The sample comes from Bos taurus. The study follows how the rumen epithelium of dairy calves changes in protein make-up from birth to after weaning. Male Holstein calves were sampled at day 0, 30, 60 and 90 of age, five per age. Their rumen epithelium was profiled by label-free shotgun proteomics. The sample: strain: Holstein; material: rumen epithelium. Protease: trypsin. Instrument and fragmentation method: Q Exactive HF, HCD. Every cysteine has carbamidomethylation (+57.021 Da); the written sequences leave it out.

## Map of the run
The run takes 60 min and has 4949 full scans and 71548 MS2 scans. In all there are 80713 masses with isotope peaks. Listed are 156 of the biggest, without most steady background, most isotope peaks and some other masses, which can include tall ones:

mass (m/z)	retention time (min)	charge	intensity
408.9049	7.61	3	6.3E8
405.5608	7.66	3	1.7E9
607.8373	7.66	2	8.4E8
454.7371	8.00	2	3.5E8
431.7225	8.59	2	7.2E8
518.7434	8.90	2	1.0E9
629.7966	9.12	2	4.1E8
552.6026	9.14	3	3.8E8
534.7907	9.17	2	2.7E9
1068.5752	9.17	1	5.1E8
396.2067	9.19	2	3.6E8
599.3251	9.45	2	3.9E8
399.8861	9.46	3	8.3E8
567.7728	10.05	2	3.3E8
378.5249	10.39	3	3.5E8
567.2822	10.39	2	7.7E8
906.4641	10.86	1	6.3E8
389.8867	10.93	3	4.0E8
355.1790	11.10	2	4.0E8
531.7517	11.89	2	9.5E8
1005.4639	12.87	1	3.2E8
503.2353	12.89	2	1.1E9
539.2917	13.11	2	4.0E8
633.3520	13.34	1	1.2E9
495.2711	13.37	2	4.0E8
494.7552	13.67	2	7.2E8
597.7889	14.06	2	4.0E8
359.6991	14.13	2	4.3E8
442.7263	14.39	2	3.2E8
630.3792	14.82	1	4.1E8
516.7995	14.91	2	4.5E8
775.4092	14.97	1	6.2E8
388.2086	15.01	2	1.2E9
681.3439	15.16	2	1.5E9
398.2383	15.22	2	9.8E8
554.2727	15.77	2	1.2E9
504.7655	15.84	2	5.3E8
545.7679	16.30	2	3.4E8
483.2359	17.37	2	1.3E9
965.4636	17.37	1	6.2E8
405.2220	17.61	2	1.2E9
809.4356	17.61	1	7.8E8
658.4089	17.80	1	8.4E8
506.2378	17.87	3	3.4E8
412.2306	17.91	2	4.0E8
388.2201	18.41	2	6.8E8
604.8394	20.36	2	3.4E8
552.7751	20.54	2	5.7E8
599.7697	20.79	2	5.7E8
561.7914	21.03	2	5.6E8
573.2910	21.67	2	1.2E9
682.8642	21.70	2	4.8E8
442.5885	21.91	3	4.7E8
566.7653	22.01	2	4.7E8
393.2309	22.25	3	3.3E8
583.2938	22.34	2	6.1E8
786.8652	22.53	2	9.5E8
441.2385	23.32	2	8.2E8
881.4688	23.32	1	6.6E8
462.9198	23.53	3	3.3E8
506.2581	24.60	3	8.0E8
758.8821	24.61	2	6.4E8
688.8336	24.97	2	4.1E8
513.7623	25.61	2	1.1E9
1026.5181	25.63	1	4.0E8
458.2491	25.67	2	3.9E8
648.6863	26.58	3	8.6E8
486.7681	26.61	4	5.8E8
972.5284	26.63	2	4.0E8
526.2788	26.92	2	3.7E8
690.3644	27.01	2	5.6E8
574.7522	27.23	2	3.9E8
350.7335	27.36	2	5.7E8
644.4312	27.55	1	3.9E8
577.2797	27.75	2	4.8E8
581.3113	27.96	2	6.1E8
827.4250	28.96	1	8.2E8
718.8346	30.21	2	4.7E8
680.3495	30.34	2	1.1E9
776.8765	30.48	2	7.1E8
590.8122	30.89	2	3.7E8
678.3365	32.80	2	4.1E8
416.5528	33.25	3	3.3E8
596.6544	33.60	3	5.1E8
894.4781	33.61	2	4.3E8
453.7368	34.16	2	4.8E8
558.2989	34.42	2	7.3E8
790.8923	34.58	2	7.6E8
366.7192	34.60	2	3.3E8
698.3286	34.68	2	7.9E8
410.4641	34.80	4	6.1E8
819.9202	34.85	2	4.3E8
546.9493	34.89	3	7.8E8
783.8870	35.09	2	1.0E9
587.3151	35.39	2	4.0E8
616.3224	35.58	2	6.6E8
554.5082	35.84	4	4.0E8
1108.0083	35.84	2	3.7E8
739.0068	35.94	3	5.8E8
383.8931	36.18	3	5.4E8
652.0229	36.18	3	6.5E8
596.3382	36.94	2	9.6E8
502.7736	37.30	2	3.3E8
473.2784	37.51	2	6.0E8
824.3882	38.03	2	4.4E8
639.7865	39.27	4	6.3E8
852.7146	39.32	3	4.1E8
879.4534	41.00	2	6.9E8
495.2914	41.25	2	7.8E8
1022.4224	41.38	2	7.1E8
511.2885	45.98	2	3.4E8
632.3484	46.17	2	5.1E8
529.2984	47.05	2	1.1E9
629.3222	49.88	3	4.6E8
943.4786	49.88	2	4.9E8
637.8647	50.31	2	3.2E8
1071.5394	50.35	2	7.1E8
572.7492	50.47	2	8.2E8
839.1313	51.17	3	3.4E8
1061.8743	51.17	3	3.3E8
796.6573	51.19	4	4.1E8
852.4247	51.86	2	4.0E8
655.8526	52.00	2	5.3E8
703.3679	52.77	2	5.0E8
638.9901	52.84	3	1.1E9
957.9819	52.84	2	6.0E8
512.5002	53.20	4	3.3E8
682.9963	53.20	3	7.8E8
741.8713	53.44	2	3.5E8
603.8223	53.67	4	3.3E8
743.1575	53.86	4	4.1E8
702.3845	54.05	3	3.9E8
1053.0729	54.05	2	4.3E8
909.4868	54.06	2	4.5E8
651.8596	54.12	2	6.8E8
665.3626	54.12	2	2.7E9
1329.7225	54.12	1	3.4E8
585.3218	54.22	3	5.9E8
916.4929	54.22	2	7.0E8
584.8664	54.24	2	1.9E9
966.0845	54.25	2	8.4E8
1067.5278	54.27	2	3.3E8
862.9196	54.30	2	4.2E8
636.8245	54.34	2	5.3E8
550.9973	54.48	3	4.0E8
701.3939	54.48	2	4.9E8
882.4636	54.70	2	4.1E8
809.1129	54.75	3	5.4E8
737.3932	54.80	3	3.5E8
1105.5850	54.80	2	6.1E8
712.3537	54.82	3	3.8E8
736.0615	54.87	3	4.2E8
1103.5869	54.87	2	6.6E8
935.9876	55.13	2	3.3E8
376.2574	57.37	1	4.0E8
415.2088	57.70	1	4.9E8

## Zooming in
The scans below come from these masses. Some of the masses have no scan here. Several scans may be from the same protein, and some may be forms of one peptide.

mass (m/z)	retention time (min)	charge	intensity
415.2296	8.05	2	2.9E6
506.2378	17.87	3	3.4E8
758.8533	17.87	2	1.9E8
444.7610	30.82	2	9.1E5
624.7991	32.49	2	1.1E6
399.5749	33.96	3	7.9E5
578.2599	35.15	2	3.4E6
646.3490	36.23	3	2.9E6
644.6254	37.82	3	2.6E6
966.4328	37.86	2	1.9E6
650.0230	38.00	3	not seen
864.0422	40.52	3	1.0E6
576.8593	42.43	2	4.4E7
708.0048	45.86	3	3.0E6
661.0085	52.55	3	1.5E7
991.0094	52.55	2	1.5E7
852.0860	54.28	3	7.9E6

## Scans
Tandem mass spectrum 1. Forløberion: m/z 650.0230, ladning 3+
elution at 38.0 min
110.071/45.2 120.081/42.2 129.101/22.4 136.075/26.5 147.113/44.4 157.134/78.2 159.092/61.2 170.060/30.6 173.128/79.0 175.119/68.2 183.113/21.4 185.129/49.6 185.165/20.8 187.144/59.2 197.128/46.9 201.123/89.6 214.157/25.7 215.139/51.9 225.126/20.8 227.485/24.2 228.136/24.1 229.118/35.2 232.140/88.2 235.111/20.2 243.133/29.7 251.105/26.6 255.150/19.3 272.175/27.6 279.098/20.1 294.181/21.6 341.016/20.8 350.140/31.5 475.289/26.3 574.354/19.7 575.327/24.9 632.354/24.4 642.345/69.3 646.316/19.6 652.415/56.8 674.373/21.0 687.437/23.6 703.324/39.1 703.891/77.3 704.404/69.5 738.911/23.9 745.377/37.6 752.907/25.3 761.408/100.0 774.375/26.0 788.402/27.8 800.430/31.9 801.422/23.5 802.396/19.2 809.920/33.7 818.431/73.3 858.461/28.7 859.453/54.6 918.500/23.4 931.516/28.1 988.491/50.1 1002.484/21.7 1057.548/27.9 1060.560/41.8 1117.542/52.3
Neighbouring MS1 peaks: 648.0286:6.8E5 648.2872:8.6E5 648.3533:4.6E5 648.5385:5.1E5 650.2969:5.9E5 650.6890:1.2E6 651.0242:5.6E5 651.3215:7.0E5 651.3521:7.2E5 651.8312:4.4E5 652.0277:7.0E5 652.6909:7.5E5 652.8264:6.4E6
Call: LSLNNGSITHLVVRPDGR
Estimated confidence: good
Protein: Serine/threonine-protein phosphatase PGAM5, mitochondrial (PGAM5, E1BIE7)
Annotated peaks:
- 201.123: b2
- 232.140: y2
- 173.128: a2
- 703.891: y13++
- 175.119: y1
- 110.071: immonium H
- 575.327: y10++
- 183.113: b2-H2O

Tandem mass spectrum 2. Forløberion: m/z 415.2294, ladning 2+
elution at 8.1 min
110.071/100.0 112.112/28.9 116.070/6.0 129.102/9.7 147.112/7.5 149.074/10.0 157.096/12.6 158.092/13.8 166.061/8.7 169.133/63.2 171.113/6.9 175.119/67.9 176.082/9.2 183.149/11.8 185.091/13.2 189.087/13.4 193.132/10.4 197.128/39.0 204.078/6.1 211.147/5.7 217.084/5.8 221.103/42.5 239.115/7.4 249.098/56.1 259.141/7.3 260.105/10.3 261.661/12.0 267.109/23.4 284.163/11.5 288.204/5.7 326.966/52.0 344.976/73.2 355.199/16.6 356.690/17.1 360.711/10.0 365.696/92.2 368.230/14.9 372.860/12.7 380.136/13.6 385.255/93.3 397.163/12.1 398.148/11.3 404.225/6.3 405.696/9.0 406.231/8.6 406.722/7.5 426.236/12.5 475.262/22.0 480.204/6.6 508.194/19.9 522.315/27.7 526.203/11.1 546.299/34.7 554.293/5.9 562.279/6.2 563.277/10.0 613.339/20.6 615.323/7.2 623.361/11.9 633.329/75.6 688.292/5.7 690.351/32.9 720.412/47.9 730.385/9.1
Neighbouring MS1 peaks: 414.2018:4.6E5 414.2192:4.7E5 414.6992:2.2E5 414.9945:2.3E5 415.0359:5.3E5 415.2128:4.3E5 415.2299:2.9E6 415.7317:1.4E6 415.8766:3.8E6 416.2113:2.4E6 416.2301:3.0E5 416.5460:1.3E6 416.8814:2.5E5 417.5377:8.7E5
Call: SVPAAGATR
Estimated confidence: good
Protein: ER membrane protein complex subunit 10 (EMC10, A1A4M2)
Annotated peaks:
- 175.119: y1
- 546.299: y6
- 475.262: y5
- 355.199: b4
- 158.092: y1-NH3
- 426.236: b5
- 284.163: b3
- 259.141: y2-NH3
- 404.225: y4
- 554.293: b7

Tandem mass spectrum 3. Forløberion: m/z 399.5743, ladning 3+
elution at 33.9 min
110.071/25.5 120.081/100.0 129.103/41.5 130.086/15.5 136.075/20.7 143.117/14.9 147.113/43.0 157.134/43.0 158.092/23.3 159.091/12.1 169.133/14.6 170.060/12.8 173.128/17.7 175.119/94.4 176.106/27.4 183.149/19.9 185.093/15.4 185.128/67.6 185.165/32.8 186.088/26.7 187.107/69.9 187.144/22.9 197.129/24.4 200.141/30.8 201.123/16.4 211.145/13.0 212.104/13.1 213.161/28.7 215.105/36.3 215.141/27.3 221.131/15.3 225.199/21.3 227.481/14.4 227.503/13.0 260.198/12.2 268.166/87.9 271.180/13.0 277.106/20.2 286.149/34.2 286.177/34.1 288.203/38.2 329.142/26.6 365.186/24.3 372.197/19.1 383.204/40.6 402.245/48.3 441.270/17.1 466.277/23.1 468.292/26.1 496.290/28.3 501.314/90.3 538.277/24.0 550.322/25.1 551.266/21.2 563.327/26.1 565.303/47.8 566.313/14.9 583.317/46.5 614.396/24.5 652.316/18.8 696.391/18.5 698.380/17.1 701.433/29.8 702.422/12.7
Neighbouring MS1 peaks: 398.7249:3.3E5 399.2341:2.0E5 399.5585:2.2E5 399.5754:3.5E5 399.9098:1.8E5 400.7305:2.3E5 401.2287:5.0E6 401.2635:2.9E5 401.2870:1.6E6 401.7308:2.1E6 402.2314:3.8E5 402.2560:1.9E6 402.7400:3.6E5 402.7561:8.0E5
Call: REPLSLVNLR
Estimated confidence: firm
Protein: Serine/threonine-protein phosphatase PGAM5, mitochondrial (PGAM5, E1BIE7)
Annotated peaks:
- 175.119: y1
- 501.314: y4
- 402.245: y3
- 565.303: b5-H2O
- 583.317: b5
- 383.204: b3
- 288.203: y2
- 286.149: b2
- 701.433: y6
- 496.290: b4
- 468.292: a4
- 614.396: y5
- 158.092: y1-NH3
- 271.180: y2-NH3

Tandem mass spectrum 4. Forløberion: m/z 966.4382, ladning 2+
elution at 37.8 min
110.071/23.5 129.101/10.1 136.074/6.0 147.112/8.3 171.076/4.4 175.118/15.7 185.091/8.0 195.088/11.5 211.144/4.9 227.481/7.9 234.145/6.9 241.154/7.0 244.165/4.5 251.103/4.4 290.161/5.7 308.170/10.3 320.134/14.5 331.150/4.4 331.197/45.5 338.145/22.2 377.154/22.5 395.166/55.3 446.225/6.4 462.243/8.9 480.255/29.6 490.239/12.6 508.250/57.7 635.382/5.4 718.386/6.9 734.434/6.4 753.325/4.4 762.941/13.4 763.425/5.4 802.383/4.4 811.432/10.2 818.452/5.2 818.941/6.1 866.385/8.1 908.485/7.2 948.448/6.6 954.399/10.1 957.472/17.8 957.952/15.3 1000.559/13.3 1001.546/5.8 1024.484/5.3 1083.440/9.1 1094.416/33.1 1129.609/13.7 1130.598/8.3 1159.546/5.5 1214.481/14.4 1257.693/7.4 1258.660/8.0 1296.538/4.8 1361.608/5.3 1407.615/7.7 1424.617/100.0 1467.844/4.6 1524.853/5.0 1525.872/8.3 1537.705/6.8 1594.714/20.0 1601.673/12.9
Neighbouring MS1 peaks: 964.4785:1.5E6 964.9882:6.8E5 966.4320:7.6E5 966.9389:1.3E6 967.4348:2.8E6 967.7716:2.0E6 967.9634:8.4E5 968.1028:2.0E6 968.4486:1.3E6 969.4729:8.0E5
Call: EAHGLPIMESNCFDPSK
Estimated confidence: firm
Protein: NADH dehydrogenase [ubiquinone] 1 beta subcomplex subunit 11, mitochondrial (NDUFB11, Q8HXG5)
Annotated peaks:
- 1424.617: y12
- 508.250: b5
- 395.166: b4
- 331.197: y3
- 480.255: a5
- 110.071: immonium H
- 377.154: b4-H2O
- 338.145: b3
- 1594.714: y14
- 320.134: b3-H2O
- 1214.481: y10
- 1601.673: b14
- 490.239: b5-H2O
- 195.088: internal-HG
- 308.170: internal-HGL
- 954.399: y8
- 129.101: y1-H2O
- 1083.440: y9
- 147.112: y1
- 866.385: y15++
- 185.091: internal-PS
- 234.145: y2
- 718.386: b7
- 1537.705: y13
- 446.225: y4
- 211.144: internal-LP
- 753.325: y6

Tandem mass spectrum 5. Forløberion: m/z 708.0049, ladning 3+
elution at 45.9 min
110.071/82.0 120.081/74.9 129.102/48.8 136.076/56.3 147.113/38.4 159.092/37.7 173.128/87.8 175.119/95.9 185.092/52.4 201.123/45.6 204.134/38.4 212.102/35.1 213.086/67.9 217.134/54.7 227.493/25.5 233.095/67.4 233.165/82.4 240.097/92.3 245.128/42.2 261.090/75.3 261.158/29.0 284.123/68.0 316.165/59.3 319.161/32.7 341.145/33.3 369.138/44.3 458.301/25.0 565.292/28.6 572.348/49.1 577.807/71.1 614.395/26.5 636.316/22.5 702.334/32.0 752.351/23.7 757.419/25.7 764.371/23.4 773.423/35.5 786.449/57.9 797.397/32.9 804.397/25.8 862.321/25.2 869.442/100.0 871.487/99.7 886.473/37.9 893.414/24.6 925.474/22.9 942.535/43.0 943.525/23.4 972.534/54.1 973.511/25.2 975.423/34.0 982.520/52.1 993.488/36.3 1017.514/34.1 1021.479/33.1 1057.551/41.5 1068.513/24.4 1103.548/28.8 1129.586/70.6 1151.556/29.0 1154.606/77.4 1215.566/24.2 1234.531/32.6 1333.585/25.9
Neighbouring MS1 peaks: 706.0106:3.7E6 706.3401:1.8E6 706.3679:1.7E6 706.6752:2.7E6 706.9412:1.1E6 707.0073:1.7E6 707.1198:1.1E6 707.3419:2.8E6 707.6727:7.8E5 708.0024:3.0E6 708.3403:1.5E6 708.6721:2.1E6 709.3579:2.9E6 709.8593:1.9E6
Call: QQEDSYEIFICHANVIR
Estimated confidence: good
Protein: Serine/threonine-protein phosphatase PGAM5, mitochondrial (PGAM5, E1BIE7)
Annotated peaks:
- 869.442: y7
- 175.119: y1
- 240.097: b2-NH3
- 110.071: immonium H
- 120.081: immonium F
- 1129.586: y9
- 136.076: immonium Y
- 982.520: y8
- 572.348: y5
- 369.138: b3-NH3
- 702.334: prec-NH3+++
- 565.292: y9++
- 862.321: b7-H2O

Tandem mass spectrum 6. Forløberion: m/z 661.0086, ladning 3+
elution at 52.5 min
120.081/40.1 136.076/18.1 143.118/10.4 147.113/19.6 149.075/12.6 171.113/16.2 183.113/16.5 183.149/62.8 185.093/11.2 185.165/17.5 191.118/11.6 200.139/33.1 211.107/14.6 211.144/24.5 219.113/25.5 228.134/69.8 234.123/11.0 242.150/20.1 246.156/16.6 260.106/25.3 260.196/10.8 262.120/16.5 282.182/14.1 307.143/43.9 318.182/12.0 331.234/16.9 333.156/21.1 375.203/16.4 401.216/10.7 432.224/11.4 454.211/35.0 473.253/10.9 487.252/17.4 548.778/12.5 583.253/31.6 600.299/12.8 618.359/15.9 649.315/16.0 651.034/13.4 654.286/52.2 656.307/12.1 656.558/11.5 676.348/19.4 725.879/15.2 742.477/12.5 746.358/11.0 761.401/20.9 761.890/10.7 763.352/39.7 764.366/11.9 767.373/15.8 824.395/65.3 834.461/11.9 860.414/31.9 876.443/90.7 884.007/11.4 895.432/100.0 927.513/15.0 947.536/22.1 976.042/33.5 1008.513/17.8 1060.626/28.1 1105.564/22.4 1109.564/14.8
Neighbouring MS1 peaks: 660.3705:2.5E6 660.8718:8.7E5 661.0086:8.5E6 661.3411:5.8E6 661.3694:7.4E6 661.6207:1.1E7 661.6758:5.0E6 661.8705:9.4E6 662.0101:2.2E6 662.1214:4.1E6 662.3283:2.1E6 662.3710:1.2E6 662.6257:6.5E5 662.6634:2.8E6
Call: NLDKEYLPIAGLAEFCK
Estimated confidence: firm
Protein: Aspartate aminotransferase, mitochondrial (GOT2, P12344)
Annotated peaks:
- 895.432: y8
- 876.443: b7
- 228.134: b2
- 824.395: y7
- 183.149: internal-LP-CO
- 654.286: y5
- 307.143: y2
- 120.081: immonium F
- 454.211: y3
- 200.139: a2
- 583.253: y4
- 211.144: internal-LP
- 1105.564: y10
- 242.150: internal-IAG
- 147.113: y1
- 136.076: immonium Y
- 1008.513: y9
- 487.252: b8++
- 171.113: internal-GL
- 767.373: y6
- 211.107: b2-NH3
- 282.182: internal-PIA
- 600.299: b5
- 143.118: internal-GL-CO

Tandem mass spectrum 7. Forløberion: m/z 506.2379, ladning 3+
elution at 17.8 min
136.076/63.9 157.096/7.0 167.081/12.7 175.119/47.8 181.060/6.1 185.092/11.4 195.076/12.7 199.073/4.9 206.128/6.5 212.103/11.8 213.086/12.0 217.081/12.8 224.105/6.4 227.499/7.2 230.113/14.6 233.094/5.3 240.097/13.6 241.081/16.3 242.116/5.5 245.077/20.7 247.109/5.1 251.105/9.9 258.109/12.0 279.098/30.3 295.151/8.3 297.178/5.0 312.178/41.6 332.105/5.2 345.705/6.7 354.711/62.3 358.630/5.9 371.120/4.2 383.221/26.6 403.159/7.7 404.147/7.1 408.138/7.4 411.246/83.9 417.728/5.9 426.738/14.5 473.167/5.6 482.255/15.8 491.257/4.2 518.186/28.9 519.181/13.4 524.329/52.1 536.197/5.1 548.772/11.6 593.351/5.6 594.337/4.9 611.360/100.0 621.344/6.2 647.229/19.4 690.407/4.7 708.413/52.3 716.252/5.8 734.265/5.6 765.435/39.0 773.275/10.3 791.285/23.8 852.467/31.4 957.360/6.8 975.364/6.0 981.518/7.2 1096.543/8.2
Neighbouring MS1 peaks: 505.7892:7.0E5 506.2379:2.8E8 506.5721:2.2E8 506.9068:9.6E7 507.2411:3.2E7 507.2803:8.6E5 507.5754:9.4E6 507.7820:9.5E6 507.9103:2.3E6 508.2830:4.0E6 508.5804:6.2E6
Call: QEYDESGPSIVHR
Estimated confidence: firm
Protein: Actin, cytoplasmic 2 (ACTG1, P63258) (or a close relative)
Annotated peaks:
- 611.360: y5
- 411.246: y3
- 136.076: immonium Y
- 354.711: y6++
- 708.413: y6
- 524.329: y4
- 175.119: y1
- 312.178: y2
- 765.435: y7
- 852.467: y8
- 279.098: internal-YD
- 518.186: b4-H2O
- 383.221: y7++
- 791.285: b7-H2O
- 245.077: internal-DE
- 647.229: b5-H2O
- 241.081: b2-NH3
- 482.255: y9-H2O++
- 230.113: a2
- 426.738: y8++
- 240.097: b2-H2O
- 217.081: internal-ES
- 167.081: internal-PS-H2O
- 258.109: b2
- 548.772: y10++
- 185.092: internal-PS
- 295.151: y2-NH3
- 1096.543: y10
- 403.159: b3-H2O
- 408.138: internal-EYD
- 981.518: y9
- 404.147: b3-NH3
- 157.096: internal-PS-CO
- 345.705: y6-H2O++
- 206.128: y3++
- 975.364: b9-H2O
- 417.728: y8-H2O++
- 734.265: b6-H2O
- 593.351: y5-H2O
- 536.197: b4
- 297.178: y5-H2O++
- 199.073: internal-ES-H2O
- 594.337: y5-NH3
- 690.407: y6-H2O
- 491.257: y9++

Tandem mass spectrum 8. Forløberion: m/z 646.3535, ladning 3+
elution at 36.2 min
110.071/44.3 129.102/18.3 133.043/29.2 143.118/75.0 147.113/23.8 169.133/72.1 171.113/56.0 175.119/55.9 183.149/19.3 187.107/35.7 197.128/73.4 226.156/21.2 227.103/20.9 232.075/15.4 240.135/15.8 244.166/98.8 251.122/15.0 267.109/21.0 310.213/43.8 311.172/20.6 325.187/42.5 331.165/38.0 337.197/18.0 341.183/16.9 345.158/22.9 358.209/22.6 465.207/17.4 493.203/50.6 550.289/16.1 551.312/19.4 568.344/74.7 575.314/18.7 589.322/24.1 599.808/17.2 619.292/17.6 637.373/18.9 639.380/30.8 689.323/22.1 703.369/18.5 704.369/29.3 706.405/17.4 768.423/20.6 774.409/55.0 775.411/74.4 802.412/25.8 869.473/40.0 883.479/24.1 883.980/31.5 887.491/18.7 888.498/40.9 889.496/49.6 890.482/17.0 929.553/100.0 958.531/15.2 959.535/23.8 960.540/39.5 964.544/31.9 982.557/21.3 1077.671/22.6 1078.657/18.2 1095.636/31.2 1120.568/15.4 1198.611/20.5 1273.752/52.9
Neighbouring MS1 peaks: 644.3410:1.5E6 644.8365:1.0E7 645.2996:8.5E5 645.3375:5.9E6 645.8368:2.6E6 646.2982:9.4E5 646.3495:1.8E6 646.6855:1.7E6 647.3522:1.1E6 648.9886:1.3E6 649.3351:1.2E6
Call: unassigned

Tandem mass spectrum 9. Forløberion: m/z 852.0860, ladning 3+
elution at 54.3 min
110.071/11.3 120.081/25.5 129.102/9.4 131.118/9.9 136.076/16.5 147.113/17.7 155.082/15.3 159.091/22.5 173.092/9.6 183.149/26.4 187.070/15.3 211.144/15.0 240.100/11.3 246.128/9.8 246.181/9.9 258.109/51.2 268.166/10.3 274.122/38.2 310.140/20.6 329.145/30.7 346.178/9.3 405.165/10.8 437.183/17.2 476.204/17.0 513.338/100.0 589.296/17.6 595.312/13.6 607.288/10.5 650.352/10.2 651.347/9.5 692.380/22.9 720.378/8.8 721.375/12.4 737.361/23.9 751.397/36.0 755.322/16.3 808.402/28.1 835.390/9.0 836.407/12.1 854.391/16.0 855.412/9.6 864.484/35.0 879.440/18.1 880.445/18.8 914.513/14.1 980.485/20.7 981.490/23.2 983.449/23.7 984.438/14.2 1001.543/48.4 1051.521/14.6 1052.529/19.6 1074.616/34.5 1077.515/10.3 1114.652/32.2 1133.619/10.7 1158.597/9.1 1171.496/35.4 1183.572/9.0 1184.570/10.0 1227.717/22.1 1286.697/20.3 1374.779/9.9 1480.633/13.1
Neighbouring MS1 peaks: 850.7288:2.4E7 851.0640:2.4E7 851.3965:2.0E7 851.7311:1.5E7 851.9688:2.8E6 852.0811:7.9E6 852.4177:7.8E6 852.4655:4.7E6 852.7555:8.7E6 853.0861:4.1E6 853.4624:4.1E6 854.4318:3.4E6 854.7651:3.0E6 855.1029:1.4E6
Call: SSWWAHVEMGPPDPILGVTEAFK
Estimated confidence: good
Protein: Aspartate aminotransferase, mitochondrial (GOT2, P12344)
Annotated peaks:
- 751.397: y7
- 1171.496: b10
- 864.484: y8
- 1074.616: y10
- 120.081: immonium F
- 983.449: b8
- 692.380: y13++
- 159.091: immonium W
- 980.485: b18++
- 310.140: internal-PPD
- 1286.697: y12
- 147.113: y1
- 755.322: b6
- 854.391: b7
- 595.312: y5
- 1480.633: b13
- 110.071: immonium H
- 129.102: y1-H2O

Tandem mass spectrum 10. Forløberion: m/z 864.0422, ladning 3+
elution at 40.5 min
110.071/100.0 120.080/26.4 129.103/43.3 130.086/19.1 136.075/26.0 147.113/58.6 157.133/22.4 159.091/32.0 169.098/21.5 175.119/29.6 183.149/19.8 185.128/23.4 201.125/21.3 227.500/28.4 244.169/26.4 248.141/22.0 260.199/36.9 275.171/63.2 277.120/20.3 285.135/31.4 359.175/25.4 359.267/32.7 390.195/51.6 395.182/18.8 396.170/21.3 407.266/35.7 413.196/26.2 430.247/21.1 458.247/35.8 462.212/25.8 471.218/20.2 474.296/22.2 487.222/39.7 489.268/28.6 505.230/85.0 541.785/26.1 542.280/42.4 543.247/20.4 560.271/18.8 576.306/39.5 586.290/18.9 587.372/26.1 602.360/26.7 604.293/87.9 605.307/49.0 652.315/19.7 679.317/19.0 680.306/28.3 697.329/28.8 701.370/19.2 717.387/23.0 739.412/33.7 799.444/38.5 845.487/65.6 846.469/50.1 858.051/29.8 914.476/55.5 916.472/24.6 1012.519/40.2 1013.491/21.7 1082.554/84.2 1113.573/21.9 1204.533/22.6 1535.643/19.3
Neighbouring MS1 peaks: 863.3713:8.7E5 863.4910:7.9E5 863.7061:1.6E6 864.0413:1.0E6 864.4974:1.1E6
Call: none found

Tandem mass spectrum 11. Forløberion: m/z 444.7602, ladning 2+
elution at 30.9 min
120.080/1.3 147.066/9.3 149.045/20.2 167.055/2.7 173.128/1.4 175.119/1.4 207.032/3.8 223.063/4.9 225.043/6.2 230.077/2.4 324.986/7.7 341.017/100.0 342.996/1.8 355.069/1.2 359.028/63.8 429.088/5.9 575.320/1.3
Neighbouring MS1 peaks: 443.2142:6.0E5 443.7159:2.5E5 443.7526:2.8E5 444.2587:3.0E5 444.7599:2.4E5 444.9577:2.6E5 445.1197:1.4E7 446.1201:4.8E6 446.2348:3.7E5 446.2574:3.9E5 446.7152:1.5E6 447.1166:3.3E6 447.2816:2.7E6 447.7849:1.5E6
Call: LSLVDVSR
Estimated confidence: good
Protein: SPRY domain-containing protein 4 (SPRYD4, A0AAA9TJJ2)
Annotated peaks:
- 173.128: a2
- 175.119: y1
- 575.320: y5

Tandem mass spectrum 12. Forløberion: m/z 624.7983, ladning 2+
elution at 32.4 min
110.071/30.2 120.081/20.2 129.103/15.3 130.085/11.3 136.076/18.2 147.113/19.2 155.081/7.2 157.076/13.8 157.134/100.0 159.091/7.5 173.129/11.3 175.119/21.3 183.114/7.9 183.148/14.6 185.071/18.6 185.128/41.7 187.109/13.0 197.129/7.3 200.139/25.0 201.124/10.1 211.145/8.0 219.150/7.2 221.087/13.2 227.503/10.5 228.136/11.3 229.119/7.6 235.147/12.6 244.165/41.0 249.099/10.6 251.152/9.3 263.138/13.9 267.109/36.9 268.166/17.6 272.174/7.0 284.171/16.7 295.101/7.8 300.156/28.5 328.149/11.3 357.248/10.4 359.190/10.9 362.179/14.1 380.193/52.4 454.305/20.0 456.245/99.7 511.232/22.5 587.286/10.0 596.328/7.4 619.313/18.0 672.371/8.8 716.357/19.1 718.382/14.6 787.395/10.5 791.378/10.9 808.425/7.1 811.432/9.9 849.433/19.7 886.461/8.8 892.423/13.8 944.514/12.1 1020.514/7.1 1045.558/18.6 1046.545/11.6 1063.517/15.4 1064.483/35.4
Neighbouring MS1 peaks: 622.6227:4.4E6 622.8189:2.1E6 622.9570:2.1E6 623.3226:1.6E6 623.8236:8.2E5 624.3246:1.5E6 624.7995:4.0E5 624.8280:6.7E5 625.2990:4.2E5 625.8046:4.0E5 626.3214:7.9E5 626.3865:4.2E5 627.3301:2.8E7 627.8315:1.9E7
Call: ALGDTGFMPPDK
Estimated confidence: firm
Protein: Serine/threonine-protein phosphatase PGAM5, mitochondrial (PGAM5, E1BIE7)
Annotated peaks:
- 157.134: a2
- 456.245: y4
- 185.128: b2
- 120.081: immonium F
- 147.113: y1
- 129.103: y1-H2O
- 892.423: y8
- 130.085: y1-NH3
- 791.378: y7
- 359.190: y3
- 587.286: y5

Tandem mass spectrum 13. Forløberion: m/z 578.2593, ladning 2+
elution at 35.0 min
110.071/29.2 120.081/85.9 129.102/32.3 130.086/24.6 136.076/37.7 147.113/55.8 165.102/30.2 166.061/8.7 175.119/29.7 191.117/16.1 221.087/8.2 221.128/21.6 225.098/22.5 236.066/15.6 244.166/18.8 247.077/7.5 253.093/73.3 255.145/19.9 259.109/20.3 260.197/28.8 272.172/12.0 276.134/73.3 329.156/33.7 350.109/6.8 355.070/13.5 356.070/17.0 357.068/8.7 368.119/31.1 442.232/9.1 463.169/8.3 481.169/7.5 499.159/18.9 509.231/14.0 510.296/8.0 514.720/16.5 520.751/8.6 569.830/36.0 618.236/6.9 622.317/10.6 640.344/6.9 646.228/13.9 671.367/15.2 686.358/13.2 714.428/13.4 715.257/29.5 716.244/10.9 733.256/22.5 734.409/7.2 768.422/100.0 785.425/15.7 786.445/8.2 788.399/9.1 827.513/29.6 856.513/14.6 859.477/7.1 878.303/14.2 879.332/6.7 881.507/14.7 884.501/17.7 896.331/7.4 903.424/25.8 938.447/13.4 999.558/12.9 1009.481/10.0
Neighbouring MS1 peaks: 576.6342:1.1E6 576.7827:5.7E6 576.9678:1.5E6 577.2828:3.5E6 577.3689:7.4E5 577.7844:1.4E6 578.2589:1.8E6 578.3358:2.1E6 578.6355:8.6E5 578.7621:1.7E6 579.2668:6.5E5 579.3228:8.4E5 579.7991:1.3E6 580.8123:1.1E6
Call: DHDMFSYIK
Estimated confidence: firm
Protein: NADH dehydrogenase [ubiquinone] 1 subunit C2 (NDUFC2, Q02827)
Annotated peaks:
- 120.081: immonium F
- 253.093: b2
- 147.113: y1
- 136.076: immonium Y
- 129.102: y1-H2O
- 368.119: b3
- 715.257: b6-H2O
- 110.071: immonium H
- 260.197: y2
- 903.424: y7
- 130.086: y1-NH3
- 225.098: a2
- 733.256: b6
- 499.159: b4
- 878.303: b7-H2O
- 646.228: b5
- 788.399: y6
- 520.751: y8++
- 510.296: y4
- 896.331: b7
- 618.236: a5
- 350.109: b3-H2O

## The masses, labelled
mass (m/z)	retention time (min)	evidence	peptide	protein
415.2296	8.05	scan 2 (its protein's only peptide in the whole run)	SVPAAGATR	EMC10 (rests on one peptide)
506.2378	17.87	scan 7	QEYDESGPSIVHR	ACTG1 (or a close relative)
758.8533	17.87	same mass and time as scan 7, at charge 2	QEYDESGPSIVHR	ACTG1 (or a close relative)
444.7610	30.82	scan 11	LSLVDVSR	SPRYD4
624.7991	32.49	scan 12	ALGDTGFMPPDK	PGAM5
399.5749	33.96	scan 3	REPLSLVNLR	PGAM5
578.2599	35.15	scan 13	DHDMFSYIK	NDUFC2
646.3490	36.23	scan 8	no label	-
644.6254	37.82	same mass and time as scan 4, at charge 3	EAHGLPIMESNCFDPSK	NDUFB11
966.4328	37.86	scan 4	EAHGLPIMESNCFDPSK	NDUFB11
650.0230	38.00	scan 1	LSLNNGSITHLVVRPDGR	PGAM5
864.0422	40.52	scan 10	no label	-
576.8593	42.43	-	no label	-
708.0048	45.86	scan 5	QQEDSYEIFICHANVIR	PGAM5
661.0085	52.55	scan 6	NLDKEYLPIAGLAEFCK	GOT2
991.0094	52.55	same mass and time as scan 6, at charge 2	NLDKEYLPIAGLAEFCK	GOT2
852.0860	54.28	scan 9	SSWWAHVEMGPPDPILGVTEAFK	GOT2

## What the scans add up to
- Scans 1, 3, 5 and 12: 4 peptides of Serine/threonine-protein phosphatase PGAM5, mitochondrial (PGAM5, E1BIE7). These scans cover residues 65-74, 219-235, 252-269 and 274-285 of its 289 residues.
- Scans 6 and 9: 2 peptides of Aspartate aminotransferase, mitochondrial (GOT2, P12344). These scans cover residues 30-52 and 91-107 of its 430 residues.